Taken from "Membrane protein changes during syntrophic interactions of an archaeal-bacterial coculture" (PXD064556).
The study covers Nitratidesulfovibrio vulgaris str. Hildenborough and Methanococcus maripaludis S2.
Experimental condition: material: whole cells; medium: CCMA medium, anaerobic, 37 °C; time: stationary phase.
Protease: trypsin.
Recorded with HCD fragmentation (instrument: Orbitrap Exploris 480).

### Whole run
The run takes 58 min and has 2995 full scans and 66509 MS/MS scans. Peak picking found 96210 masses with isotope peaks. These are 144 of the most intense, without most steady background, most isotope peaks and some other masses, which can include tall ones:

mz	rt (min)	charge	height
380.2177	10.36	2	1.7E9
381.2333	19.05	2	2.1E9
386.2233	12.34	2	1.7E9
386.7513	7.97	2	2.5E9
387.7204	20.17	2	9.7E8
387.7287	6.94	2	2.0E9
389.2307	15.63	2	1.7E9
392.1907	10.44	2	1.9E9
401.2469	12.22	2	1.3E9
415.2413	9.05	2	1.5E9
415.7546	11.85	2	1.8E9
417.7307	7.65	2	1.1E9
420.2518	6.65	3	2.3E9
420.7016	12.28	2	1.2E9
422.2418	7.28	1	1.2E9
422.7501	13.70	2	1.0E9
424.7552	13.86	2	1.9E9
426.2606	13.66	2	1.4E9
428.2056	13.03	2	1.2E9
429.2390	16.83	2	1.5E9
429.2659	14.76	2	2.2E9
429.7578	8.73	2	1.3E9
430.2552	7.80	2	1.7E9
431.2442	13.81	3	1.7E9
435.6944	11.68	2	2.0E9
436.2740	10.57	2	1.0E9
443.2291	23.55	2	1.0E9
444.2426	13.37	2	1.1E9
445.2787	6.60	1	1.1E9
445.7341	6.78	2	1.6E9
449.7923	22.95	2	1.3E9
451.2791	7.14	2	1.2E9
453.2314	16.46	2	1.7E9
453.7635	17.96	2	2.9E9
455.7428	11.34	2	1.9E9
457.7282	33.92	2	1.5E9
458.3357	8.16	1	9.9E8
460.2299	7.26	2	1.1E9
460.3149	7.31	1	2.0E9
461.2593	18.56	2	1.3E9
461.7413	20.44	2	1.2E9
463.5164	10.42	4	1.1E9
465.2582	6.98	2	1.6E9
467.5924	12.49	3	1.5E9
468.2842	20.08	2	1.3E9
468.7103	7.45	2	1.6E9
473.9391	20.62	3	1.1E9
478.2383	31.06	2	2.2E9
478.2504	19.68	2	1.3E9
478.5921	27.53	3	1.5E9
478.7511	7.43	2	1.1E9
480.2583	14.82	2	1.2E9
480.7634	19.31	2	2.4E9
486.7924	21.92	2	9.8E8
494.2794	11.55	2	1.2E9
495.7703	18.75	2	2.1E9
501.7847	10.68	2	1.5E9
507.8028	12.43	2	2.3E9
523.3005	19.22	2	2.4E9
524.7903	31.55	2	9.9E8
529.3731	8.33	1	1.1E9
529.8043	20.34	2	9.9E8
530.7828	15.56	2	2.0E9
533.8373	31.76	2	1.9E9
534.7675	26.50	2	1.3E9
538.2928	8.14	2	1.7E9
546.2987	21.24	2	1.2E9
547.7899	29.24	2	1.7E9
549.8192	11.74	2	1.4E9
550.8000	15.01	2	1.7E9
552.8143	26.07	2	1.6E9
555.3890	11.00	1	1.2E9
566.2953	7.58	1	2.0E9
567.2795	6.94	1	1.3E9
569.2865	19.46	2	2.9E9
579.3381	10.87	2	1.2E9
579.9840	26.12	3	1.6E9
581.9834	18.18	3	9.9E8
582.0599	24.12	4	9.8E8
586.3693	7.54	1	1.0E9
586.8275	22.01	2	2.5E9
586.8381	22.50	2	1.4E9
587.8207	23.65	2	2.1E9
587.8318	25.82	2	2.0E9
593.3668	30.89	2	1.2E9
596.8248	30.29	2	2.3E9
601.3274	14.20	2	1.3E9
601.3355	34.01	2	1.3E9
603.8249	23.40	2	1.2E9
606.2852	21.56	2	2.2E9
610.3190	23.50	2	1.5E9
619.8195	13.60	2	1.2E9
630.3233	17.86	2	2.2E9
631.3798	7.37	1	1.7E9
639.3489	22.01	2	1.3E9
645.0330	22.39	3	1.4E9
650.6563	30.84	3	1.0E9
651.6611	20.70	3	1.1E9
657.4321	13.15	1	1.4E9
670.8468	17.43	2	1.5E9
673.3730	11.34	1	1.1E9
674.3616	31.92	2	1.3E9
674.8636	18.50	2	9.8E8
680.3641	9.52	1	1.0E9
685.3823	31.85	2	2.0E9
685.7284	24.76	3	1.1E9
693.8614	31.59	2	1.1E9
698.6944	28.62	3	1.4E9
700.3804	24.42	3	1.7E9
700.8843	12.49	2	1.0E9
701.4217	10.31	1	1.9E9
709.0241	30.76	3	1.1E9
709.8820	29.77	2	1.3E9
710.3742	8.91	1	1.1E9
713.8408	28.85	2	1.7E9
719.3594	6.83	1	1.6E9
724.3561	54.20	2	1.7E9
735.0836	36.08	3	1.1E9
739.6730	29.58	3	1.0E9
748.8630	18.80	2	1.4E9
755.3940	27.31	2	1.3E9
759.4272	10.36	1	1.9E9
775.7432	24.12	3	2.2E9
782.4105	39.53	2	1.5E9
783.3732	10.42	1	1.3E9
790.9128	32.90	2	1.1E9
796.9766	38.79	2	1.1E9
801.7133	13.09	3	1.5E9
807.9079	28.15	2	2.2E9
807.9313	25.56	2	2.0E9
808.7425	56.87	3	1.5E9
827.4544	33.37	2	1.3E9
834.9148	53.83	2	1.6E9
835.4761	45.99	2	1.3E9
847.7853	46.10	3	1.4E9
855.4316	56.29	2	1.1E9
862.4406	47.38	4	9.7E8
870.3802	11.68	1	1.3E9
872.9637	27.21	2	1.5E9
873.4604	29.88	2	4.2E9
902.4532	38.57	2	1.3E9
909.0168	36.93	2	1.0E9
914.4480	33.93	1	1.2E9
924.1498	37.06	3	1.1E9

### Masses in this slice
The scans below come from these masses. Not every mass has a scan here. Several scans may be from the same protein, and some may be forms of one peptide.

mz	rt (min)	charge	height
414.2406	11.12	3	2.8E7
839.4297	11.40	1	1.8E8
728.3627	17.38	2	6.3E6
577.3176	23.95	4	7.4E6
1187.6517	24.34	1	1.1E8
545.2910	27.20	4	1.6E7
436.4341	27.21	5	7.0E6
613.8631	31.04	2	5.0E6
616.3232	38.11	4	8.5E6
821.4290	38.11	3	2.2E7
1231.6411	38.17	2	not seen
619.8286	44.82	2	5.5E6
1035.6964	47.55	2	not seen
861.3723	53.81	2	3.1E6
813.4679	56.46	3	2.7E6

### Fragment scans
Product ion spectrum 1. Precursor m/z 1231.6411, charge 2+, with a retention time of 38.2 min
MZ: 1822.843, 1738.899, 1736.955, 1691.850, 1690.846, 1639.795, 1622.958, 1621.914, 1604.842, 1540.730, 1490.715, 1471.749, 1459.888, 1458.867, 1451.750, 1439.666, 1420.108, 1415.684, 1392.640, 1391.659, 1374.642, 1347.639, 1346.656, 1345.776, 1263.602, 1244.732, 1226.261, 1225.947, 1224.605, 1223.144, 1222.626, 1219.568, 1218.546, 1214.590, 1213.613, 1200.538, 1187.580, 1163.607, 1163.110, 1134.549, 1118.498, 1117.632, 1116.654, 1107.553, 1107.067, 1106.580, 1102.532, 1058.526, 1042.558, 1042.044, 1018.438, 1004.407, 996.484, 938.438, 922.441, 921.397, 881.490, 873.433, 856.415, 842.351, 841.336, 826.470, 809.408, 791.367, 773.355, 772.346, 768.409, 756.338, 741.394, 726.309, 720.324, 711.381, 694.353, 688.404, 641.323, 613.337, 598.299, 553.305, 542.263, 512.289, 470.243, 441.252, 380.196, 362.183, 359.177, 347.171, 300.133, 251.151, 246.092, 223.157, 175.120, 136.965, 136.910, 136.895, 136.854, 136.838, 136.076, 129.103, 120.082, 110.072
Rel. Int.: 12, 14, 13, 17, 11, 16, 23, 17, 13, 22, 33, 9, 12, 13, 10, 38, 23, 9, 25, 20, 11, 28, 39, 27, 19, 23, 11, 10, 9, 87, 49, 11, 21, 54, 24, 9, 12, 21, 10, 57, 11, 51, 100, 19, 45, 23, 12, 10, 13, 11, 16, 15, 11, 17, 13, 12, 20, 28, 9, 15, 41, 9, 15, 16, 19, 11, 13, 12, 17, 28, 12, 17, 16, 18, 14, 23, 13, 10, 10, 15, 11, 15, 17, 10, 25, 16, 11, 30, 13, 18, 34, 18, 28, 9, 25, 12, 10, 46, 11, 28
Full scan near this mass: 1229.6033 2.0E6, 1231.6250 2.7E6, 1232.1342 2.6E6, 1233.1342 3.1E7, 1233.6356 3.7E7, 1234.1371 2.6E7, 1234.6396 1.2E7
Matched peaks: 175.120: y1; 688.404: y6; 1116.654: y10; 1244.732: y11; 1345.776: y12; 1458.867: y13; 1621.914: y14; 1736.955: y15; 1042.044: y19^2; 1106.580: y20^2; 1163.110: y21^2; 251.151: b2; 380.196: b3; 726.309: b7; 841.336: b8; 1004.407: b9; 1218.546: b11; 362.183: b3-18; 1200.538: b11-18; 922.441: b17-18^2; 223.157: a2; 1222.626: p-18^2; 110.072: Imm-H; 120.082: Imm-F; 136.076: Imm-Y; 1163.607: y21^2 iso1
Possible sequences:
1. HLESGSDDYLTKPFAISELLAR: 99%
Probably mixed in: LENGQVMSIVQEPDEVFTVGDR (2+), giving 347.171: y3; 542.263: b5; 694.353: y6; 1134.549: y10; 1391.659: y12; 1490.715: y13; 1540.730: b14; 1690.846: y15

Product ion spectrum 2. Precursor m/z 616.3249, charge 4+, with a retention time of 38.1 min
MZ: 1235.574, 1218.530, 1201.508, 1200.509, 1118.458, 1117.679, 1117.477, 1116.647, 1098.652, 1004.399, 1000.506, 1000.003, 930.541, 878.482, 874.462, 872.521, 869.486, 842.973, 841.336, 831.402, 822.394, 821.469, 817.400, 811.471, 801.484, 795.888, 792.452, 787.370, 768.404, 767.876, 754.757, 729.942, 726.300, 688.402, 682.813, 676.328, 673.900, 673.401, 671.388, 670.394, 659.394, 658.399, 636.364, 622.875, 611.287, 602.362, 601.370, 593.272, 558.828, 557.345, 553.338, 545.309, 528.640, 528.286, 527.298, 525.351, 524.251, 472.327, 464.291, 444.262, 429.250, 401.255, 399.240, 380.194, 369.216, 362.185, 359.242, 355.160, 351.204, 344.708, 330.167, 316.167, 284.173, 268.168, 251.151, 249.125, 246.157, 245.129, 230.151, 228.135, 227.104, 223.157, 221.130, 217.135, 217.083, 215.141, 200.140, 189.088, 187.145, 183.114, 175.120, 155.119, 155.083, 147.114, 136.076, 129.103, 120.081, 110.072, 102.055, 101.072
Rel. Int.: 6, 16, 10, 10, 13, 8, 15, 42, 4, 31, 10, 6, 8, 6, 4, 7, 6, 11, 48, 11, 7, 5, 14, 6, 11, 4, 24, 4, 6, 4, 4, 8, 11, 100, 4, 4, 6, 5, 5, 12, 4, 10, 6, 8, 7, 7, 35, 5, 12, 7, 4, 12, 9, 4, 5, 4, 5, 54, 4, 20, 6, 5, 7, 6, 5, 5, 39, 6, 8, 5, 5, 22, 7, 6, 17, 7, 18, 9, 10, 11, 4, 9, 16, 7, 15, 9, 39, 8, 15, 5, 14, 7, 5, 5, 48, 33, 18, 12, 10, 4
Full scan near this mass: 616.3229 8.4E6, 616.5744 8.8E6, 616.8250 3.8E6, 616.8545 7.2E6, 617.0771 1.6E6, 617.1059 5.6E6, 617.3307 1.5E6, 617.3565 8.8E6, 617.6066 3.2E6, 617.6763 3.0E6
Same neutral mass as scan 1, at another charge and at about the same time. The peaks in common include that scan's b3, b7, b8, b9, b11, y1, y6 and y10.
Matched peaks: 175.120: y1; 246.157: y2; 359.242: y3; 472.327: y4; 601.370: y5; 688.402: y6; 344.708: y6^2; 801.484: y7; 872.521: y8; 1116.647: y10; 558.828: y10^2; 622.875: y11^2; 673.401: y12^2; 729.942: y13^2; 811.471: y14^2; 251.151: b2; 380.194: b3; 524.251: b5; 611.287: b6; 726.300: b7; 841.336: b8; 1004.399: b9; 1117.477: b10; 1218.530: b11; 795.888: b14^2; 831.402: b15^2; 670.394: y6-18; 362.185: b3-18; 593.272: b6-18; 1200.509: b11-18; 787.370: b14-17^2; 822.394: b15-18^2; 223.157: a2; 187.145: internal LT-28; 189.088: internal ES-28; 215.141: internal LT; 217.083: internal ES; 217.135: internal PF-28; 230.151: internal TK; 245.129: internal PF; 316.167: internal PFA; 330.167: internal LES; 429.250: internal PFAI; 444.262: internal KPFA; 102.055: Imm-E; 110.072: Imm-H; 120.081: Imm-F; 136.076: Imm-Y; 673.900: y12^2 iso1; 1201.508: b11-18 iso1
Possible sequences:
1. HLESGSDDYLTKPFAISELLAR: 99%

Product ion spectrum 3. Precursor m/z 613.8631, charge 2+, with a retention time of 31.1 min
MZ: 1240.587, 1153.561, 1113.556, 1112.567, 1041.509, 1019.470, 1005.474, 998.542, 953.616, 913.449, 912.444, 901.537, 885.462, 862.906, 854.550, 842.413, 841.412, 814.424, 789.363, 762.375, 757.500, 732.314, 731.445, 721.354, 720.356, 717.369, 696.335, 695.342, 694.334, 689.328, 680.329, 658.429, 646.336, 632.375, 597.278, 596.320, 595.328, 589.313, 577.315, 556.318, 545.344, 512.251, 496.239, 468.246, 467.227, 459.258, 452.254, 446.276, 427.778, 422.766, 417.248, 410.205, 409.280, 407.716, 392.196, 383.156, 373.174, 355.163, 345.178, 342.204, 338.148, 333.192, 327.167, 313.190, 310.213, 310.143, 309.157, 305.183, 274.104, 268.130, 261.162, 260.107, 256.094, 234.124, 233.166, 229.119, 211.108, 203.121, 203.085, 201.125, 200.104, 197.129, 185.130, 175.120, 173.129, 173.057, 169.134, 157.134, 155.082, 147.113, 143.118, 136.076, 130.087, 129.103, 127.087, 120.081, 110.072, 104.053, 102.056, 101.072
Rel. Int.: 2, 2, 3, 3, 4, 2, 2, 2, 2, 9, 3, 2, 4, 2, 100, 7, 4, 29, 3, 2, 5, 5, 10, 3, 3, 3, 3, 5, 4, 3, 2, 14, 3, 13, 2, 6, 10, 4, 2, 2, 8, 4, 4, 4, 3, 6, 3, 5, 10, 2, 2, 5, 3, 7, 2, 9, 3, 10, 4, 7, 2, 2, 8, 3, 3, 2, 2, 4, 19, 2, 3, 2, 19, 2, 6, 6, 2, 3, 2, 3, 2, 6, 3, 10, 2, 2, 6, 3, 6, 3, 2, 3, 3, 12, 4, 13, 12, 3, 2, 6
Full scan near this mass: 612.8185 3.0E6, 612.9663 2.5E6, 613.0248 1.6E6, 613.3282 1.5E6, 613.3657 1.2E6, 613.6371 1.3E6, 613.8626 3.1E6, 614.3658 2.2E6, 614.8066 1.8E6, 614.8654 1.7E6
Matched peaks: 175.120: y1; 333.192: y3; 446.276: y4; 545.344: y5; 658.429: y6; 757.500: y7; 854.550: y8; 427.778: y8^2; 953.616: y9; 173.057: b2; 274.104: b3; 373.174: b4; 256.094: b3-18; 355.163: b4-18; 345.178: a4; 310.213: internal PVL; 409.280: internal VPVL
Possible sequences:
1. GDTVPVLVLSAR: 99%
Probably mixed in: LFAEHSFDAVMHFSAK (3+), giving 147.113: y1; 261.162: b2; 305.183: y3; 452.254: y4; 589.313: y5; 720.356: y6

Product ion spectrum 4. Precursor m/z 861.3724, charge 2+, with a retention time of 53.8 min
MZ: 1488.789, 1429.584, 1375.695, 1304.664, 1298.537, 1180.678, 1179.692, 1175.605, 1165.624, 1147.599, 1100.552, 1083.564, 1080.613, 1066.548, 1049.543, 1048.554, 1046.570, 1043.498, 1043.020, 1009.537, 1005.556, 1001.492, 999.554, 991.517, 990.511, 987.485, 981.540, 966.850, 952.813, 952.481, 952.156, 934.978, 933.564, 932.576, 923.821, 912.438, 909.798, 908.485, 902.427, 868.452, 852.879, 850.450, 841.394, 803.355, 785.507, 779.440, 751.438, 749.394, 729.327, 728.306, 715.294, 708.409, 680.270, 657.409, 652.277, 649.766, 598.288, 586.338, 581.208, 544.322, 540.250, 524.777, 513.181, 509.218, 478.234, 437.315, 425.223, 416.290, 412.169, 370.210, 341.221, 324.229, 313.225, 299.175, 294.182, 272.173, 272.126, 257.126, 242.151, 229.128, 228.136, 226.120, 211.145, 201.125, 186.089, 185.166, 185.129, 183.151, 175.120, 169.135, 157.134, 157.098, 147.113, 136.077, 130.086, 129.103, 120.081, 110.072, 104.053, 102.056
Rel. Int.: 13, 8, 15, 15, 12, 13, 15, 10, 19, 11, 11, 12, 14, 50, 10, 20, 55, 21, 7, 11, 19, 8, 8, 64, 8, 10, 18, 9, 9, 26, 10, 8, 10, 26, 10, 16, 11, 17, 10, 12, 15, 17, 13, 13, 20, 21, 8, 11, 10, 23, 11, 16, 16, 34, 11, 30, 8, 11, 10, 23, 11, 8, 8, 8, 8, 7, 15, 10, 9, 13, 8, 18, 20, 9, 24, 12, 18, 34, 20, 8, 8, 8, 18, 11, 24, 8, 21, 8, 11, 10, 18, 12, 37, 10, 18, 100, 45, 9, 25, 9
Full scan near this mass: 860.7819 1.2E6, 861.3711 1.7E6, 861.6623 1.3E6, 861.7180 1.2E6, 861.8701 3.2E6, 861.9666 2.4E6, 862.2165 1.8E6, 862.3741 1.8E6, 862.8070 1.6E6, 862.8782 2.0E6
Matched peaks: none made
Possible sequences: no reliable match
Some peaks fit a peptide that may have been co-isolated: IPLLGQEMVVVKLDTDDDLAIVGTEAYEGVIK (4+), giving 147.113: y1; 211.145: b2; 324.229: b3; 416.290: y4; 437.315: b4; 751.438: b7; 981.540: b9; 1066.548: y10; 1080.613: b10

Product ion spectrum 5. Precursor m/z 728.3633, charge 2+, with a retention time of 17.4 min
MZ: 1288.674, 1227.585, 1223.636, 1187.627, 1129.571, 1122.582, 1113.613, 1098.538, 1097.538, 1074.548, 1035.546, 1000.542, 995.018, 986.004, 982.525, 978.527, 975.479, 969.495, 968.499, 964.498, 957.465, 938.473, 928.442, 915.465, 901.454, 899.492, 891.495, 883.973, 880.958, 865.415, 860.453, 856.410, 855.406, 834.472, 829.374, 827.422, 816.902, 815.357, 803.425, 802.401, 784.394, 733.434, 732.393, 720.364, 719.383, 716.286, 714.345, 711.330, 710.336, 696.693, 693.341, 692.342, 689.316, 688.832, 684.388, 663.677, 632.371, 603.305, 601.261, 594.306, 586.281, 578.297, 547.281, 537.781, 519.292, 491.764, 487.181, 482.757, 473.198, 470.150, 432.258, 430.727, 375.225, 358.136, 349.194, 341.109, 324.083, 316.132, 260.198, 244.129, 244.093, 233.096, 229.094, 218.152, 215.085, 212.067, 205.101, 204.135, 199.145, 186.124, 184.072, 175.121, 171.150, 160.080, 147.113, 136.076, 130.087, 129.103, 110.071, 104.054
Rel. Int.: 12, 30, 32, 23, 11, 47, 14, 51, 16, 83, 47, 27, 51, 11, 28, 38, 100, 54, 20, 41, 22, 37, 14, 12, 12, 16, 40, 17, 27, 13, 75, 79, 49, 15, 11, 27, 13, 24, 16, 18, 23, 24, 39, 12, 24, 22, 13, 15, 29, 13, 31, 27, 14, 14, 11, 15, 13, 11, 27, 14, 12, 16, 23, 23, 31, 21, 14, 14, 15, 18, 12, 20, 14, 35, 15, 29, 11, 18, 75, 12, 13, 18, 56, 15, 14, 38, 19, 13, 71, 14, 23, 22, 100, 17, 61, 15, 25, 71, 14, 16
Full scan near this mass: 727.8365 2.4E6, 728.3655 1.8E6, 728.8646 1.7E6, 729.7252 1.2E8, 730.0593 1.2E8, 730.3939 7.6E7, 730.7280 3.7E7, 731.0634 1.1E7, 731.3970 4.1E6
Matched peaks: 175.121: y1; 432.258: y4; 519.292: y5; 632.371: y6; 733.434: y7; 834.472: y8; 891.495: y9; 978.527: y10; 1035.546: y11; 1122.582: y12; 1223.636: y13; 233.096: b2; 603.305: y13-18^2; 215.085: b2-18; 316.132: b3-18; 205.101: a2; 104.054: Imm-M
Possible sequences:
1. MTTSGSGTTLSGSLR: 99%
Probably mixed in: NNEELYNTQMAK (2+), giving 147.113: y1; 218.152: y2; 229.094: b2; 349.194: y3; 358.136: b3; 487.181: b4; 578.297: y5; 692.342: y6; 855.406: y7; 968.499: y8; 1097.538: y9

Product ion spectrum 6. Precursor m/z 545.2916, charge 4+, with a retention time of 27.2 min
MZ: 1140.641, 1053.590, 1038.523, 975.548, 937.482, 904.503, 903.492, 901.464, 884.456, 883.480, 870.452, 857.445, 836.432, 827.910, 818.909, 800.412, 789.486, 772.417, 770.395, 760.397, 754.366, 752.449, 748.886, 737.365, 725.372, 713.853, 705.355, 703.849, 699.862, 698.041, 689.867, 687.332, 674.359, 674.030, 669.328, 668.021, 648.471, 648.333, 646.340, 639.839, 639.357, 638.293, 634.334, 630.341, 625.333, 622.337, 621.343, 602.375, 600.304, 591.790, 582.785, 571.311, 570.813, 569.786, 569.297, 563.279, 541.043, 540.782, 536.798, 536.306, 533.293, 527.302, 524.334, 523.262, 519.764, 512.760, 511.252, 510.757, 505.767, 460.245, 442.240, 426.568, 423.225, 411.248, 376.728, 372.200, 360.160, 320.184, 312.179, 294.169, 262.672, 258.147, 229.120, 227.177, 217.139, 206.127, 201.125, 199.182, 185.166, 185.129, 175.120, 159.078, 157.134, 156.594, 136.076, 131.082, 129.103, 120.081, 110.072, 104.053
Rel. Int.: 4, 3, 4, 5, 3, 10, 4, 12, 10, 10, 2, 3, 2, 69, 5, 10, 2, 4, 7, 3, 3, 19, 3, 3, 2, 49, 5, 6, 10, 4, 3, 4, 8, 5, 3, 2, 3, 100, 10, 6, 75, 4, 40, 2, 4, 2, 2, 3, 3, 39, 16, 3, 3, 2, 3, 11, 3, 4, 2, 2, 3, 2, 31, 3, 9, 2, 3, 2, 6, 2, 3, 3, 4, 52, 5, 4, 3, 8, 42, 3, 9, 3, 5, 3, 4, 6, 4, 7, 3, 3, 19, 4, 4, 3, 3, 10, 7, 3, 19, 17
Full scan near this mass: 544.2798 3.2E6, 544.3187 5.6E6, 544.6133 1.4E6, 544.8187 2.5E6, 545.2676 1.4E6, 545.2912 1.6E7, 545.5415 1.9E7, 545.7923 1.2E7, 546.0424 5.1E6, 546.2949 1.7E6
Matched peaks: 175.120: y1; 312.179: y2; 156.594: y2^2; 411.248: y3; 206.127: y3^2; 524.334: y4; 262.672: y4^2; 639.357: y5; 320.184: y5^2; 752.449: y6; 376.728: y6^2; 883.480: y7; 442.240: y7^2; 1053.590: y9; 527.302: y9^2; 1140.641: y10; 570.813: y10^2; 426.568: y11^3; 689.867: y12^2; 460.245: y12^3; 674.030: y18^3; 159.078: b2; 372.200: b4; 600.304: b6; 687.332: b7; 800.412: b8; 901.464: b9; 1038.523: b10; 519.764: b10^2; 563.279: b11^2; 591.790: b12^2; 648.333: b13^2; 713.853: b14^2; 770.395: b15^2; 827.910: b16^2; 884.456: b17^2; 294.169: y2-18; 621.343: y5-18; 622.337: y5-17; 630.341: y11-18^2; 510.757: b10-18^2; 511.252: b10-17^2; 582.785: b12-18^2; 818.909: b16-18^2; 131.082: a2; 772.417: a8; 540.782: p-18^4; 201.125: internal SL; 229.120: internal LD; 258.147: internal SGL; 360.160: internal MLD; 104.053: Imm-M; 110.072: Imm-H; 571.311: y10^2 iso1; 674.359: y18^3 iso1
Possible sequences:
1. SAGRPMSLTHSGLMLDLVHR: 99%
Probably mixed in: ILDPEKTVVDFNSR (3+), giving 227.177: b2; 523.262: y4; 638.293: y5; 737.365: y6; 836.432: y7; 937.482: y8

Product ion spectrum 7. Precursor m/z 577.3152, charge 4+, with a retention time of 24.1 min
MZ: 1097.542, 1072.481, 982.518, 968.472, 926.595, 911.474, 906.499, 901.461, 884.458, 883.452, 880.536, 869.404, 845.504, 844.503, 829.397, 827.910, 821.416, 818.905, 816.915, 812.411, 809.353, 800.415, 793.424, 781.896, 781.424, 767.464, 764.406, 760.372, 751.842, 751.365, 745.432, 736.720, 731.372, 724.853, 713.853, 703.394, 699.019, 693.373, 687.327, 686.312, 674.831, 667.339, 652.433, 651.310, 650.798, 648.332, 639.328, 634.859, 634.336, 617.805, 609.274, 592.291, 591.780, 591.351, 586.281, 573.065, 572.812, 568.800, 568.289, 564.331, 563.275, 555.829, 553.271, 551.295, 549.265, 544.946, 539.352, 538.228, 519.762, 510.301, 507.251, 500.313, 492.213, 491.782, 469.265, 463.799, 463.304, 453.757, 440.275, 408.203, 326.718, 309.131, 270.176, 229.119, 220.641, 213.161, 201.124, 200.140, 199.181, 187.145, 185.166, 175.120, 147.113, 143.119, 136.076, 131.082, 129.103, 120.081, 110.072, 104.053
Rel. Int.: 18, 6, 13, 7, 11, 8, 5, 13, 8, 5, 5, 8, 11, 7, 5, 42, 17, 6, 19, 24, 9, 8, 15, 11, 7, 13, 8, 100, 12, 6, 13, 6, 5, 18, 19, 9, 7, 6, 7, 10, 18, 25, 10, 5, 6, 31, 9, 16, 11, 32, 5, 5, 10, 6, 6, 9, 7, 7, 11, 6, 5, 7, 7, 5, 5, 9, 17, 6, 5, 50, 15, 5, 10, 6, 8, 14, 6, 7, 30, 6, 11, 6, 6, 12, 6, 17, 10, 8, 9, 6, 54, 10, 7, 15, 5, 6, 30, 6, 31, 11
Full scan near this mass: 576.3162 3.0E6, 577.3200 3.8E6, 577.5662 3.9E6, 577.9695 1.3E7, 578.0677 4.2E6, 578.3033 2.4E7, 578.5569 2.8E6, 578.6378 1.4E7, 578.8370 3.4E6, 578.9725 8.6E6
Relative to scan 6, this peptide measures about 128.09 Da heavier. Shared peaks include scan 6's b8, b9, b10^2, b11^2, b13^2, b14^2, b16^2 and b17^2. Moved by the same mass, divided by the ion's charge: scan 6's y2 to 440.275 (y3 here), y2^2 to 220.641 (y3^2 here), y3 to 539.352 (y4 here), y3^2 to 270.176 (y4^2 here), y4 to 652.433 (y5 here).
Matched peaks: 147.113: y1; 440.275: y3; 220.641: y3^2; 539.352: y4; 270.176: y4^2; 652.433: y5; 326.718: y5^2; 767.464: y6; 880.536: y7; 591.351: y10^2; 634.859: y11^2; 703.394: y12^2; 469.265: y12^3; 687.327: b7; 800.415: b8; 901.461: b9; 519.762: b10^2; 563.275: b11^2; 648.332: b13^2; 713.853: b14^2; 827.910: b16^2; 884.458: b17^2; 129.103: y1-18; 883.452: b9-18; 639.328: b13-18^2; 818.905: b16-18^2; 131.082: a2; 572.812: p-18^4; 573.065: p-17^4; 104.053: Imm-M; 110.072: Imm-H
Possible sequences:
1. SAGRPMSLTHSGLMLDLVHRK: 99%

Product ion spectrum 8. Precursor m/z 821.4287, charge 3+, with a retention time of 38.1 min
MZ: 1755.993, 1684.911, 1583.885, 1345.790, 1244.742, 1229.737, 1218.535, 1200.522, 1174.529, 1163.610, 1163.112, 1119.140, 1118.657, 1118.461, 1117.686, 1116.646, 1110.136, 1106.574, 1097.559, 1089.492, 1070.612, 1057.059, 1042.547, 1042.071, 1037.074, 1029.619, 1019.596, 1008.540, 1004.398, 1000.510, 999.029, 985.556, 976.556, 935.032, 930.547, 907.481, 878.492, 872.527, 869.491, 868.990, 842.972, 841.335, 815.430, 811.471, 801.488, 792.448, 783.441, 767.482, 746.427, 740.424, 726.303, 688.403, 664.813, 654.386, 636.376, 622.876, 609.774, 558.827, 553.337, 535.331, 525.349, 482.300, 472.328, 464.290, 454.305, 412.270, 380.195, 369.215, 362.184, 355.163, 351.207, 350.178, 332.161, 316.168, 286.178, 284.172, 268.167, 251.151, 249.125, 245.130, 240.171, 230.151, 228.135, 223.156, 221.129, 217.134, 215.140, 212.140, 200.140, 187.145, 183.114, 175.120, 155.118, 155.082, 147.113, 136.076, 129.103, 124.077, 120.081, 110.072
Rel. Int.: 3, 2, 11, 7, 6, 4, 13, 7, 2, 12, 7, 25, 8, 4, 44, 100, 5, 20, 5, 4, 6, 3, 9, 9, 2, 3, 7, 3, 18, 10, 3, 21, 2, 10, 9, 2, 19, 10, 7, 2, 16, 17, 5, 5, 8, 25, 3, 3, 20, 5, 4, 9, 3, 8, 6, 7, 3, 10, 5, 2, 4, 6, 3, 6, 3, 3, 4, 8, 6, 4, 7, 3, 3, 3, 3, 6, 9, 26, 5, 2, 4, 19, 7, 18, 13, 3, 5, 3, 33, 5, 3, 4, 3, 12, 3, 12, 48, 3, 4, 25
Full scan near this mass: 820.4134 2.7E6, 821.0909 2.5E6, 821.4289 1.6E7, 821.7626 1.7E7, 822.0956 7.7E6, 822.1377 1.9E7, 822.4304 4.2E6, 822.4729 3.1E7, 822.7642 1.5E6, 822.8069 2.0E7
Same neutral mass as scan 1, in a different charge state and at about the same time. Recurring here: scan 1's b11, y1, y6, y10, y11, y12, y20^2 and y21^2.
Matched peaks: 175.120: y1; 472.328: y4; 688.403: y6; 801.488: y7; 872.527: y8; 1019.596: y9; 1116.646: y10; 558.827: y10^2; 1244.742: y11; 622.876: y11^2; 1345.790: y12; 811.471: y14^2; 868.990: y15^2; 1106.574: y20^2; 1163.112: y21^2; 251.151: b2; 380.195: b3; 726.303: b7; 841.335: b8; 1004.398: b9; 1218.535: b11; 609.774: b11^2; 1097.559: y20-18^2; 362.184: b3-18; 1200.522: b11-18; 664.813: b12-18^2; 223.156: a2; 815.430: p-18^3; 316.168: internal PFA; 110.072: Imm-H; 120.081: Imm-F; 136.076: Imm-Y; 1163.610: y21^2 iso1
Possible sequences:
1. HLESGSDDYLTKPFAISELLAR: 99%
Probably mixed in: NIPGITIATPEQLSVYEILKHK (3+), giving 147.113: y1; 228.135: b2; 284.172: y2; 412.270: y3; 767.482: y6; 930.547: y7; 1029.619: y8; 1229.737: y10; 1583.885: y13

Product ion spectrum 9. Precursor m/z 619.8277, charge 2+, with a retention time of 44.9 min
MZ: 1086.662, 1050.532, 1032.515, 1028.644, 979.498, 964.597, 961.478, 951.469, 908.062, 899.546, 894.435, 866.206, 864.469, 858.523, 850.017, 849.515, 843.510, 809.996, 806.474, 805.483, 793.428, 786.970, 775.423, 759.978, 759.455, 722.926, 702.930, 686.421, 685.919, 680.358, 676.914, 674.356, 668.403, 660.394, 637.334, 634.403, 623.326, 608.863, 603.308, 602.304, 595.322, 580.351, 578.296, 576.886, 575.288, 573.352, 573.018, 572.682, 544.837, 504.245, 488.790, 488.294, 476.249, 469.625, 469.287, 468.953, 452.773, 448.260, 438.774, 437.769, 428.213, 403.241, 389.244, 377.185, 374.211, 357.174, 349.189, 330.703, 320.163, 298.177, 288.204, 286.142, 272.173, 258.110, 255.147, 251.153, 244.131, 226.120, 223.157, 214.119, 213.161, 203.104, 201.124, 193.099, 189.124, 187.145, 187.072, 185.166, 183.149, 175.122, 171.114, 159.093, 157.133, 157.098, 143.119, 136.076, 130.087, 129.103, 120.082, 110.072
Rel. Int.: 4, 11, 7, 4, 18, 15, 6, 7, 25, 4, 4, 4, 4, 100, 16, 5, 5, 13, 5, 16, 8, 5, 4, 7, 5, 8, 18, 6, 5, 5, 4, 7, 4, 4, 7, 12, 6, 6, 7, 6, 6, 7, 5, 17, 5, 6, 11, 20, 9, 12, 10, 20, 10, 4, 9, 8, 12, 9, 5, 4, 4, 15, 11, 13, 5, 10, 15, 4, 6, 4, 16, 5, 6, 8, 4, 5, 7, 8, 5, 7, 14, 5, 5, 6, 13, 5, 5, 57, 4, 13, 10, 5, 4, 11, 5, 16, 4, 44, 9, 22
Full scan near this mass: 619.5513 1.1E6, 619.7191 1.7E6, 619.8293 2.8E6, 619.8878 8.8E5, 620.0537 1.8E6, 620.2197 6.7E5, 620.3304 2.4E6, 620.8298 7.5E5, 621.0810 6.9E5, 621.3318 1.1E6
Matched peaks: 189.124: y2; 157.098: b2; 214.119: b3; 377.185: b4; 476.249: b5; 623.326: b6; 793.428: b8; 864.469: b9; 979.498: b10; 1050.532: b11; 171.114: y2-18; 357.174: y4-18; 428.213: y5-18; 775.423: b8-18; 961.478: b10-18; 1032.515: b11-18; 129.103: a2; 349.189: a4; 448.260: a5; 120.082: Imm-F; 136.076: Imm-Y
Possible sequences:
1. GVGYVFGLADAVA: 99%

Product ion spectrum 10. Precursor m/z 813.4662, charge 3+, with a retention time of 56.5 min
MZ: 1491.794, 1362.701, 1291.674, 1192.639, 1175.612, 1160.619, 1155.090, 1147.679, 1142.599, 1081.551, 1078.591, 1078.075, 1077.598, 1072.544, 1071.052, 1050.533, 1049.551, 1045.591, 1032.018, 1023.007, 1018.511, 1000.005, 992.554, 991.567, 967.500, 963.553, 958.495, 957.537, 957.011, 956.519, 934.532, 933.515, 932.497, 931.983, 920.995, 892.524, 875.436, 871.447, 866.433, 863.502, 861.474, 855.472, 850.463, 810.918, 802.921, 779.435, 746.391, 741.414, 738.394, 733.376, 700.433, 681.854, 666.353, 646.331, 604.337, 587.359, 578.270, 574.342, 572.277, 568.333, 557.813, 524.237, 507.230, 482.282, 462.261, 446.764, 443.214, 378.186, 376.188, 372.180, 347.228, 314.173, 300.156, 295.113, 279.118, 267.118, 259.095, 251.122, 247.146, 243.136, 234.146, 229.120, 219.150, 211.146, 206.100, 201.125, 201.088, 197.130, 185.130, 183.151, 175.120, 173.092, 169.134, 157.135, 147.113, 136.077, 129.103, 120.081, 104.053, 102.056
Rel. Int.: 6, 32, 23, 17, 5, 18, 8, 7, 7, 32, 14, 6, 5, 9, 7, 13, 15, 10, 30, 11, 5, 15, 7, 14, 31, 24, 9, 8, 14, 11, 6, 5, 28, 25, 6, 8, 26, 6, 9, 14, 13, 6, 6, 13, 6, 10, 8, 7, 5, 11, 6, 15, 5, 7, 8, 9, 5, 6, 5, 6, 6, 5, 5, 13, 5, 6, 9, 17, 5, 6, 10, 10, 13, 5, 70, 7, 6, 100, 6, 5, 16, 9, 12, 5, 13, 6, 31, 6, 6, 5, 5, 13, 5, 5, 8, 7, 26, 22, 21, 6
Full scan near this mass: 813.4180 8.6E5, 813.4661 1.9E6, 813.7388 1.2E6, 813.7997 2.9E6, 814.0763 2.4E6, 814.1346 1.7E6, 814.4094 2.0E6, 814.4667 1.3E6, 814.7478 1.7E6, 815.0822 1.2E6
Matched peaks: 175.120: y1; 587.359: y5; 700.433: y6; 863.502: y7; 934.532: y8; 991.567: y9; 1078.591: y10; 1192.639: y11; 211.146: b2; 666.353: b7; 779.435: b8; 892.524: b9; 963.553: b10; 1147.679: b12; 1175.612: y11-17; 992.554: y20-18^2; 183.151: a2; 102.056: Imm-E; 136.077: Imm-Y
Possible sequences:
1. IPPETAGILAIAVNSGAYIAEIVR: 90%
Probably mixed in: M(ox)FVEALEEIAMDIAKEAADLSK (3+), giving 147.113: y1; 234.146: y2; 295.113: b2; 347.228: y3; 462.261: y4; 604.337: y6; 733.376: y7; 861.474: y8; 1045.591: y10; 1160.619: y11; 1362.701: y13

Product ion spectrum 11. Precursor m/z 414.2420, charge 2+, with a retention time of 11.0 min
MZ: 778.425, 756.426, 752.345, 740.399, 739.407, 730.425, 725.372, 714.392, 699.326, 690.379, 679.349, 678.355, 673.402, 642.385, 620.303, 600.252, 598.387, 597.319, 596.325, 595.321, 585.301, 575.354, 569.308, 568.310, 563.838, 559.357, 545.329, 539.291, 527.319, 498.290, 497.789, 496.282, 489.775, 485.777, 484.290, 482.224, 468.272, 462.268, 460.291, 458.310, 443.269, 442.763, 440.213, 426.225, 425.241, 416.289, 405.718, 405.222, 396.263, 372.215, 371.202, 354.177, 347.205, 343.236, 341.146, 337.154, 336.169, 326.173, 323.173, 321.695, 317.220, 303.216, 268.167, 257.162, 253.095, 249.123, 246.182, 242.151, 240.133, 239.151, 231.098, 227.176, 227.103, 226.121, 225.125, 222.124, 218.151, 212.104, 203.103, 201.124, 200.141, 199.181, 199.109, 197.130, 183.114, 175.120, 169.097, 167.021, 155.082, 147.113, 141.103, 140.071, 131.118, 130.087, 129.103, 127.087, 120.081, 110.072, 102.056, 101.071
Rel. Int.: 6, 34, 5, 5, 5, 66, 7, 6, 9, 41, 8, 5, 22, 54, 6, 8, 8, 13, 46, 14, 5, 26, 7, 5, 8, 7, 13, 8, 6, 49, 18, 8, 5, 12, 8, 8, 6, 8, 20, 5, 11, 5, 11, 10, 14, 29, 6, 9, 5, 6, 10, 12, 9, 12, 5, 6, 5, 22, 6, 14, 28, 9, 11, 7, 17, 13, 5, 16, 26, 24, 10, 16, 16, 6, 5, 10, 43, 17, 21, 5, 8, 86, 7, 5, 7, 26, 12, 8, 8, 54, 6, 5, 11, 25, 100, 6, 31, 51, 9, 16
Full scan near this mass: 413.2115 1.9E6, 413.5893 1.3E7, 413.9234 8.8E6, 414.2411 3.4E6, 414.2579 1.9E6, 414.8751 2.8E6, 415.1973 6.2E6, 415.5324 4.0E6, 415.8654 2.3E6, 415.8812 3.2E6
Matched peaks: none made
Possible sequences: not identified
Some peaks fit a peptide that may have been co-isolated: LLQKNPEVVAK (3+), giving 147.113: y1; 218.151: y2; 227.176: b2; 317.220: y3; 416.289: y4; 545.329: y5; 642.385: y6; 756.426: y7

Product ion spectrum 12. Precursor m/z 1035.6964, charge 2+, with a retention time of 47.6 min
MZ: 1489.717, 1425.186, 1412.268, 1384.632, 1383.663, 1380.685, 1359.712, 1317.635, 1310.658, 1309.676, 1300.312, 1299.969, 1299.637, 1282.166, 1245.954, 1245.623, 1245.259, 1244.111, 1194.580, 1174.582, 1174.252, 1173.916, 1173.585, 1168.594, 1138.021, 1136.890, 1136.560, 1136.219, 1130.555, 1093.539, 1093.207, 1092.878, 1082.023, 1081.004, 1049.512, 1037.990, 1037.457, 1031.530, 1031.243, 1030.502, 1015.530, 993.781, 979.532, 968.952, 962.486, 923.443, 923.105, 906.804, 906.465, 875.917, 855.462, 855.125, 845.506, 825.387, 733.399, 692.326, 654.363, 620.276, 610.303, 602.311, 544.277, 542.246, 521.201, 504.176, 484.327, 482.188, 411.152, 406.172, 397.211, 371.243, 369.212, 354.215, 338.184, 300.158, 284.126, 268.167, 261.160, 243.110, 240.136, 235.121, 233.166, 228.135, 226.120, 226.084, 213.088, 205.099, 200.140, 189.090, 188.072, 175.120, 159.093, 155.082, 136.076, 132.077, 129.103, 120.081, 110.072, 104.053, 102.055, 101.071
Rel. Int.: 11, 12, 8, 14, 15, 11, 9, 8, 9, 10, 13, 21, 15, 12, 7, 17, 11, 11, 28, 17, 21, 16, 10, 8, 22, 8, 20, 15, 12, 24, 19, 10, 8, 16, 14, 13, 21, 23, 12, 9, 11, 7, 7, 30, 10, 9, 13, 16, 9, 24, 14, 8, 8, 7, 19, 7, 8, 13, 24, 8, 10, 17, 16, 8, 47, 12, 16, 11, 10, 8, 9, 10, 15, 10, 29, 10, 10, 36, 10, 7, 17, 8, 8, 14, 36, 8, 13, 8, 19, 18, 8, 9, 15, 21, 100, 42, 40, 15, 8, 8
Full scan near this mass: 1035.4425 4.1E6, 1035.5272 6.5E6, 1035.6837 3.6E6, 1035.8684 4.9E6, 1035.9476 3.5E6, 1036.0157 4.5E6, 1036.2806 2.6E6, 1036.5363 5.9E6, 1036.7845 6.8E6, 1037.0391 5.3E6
Matched peaks: none made
Possible sequences: not identified

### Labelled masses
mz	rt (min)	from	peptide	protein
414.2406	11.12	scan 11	unknown	-
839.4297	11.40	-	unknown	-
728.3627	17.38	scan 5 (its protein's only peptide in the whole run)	MTTSGSGTTLSGSLR	Bacterial flagellin N-terminal domain protein (Q727A7) (rests on one peptide)
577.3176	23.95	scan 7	SAGRPMSLTHSGLMLDLVHRK	DNA-binding response regulator (Q728L5)
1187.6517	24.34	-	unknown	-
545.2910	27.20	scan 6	SAGRPMSLTHSGLMLDLVHR	DNA-binding response regulator (Q728L5)
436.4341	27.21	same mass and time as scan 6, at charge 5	SAGRPMSLTHSGLMLDLVHR	DNA-binding response regulator (Q728L5)
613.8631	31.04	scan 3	GDTVPVLVLSAR	DNA-binding response regulator (Q728L5)
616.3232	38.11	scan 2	HLESGSDDYLTKPFAISELLAR	DNA-binding response regulator (Q728L5)
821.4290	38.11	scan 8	HLESGSDDYLTKPFAISELLAR	DNA-binding response regulator (Q728L5)
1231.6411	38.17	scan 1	HLESGSDDYLTKPFAISELLAR	DNA-binding response regulator (Q728L5)
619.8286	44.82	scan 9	GVGYVFGLADAVA	DNA-binding response regulator (Q728L5)
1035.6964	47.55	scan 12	unknown	-
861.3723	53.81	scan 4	unknown	-
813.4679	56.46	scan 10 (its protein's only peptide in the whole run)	IPPETAGILAIAVNSGAYIAEIVR	glnP (rests on one peptide)

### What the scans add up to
- Scans 1, 2, 3, 6, 7, 8 and 9: 5 peptides of DNA-binding response regulator (DVU_2588, Q728L5, Nitratidesulfovibrio vulgaris). These scans cover residues 70-81, 90-111, 119-139 and 214-226 of its 226 residues.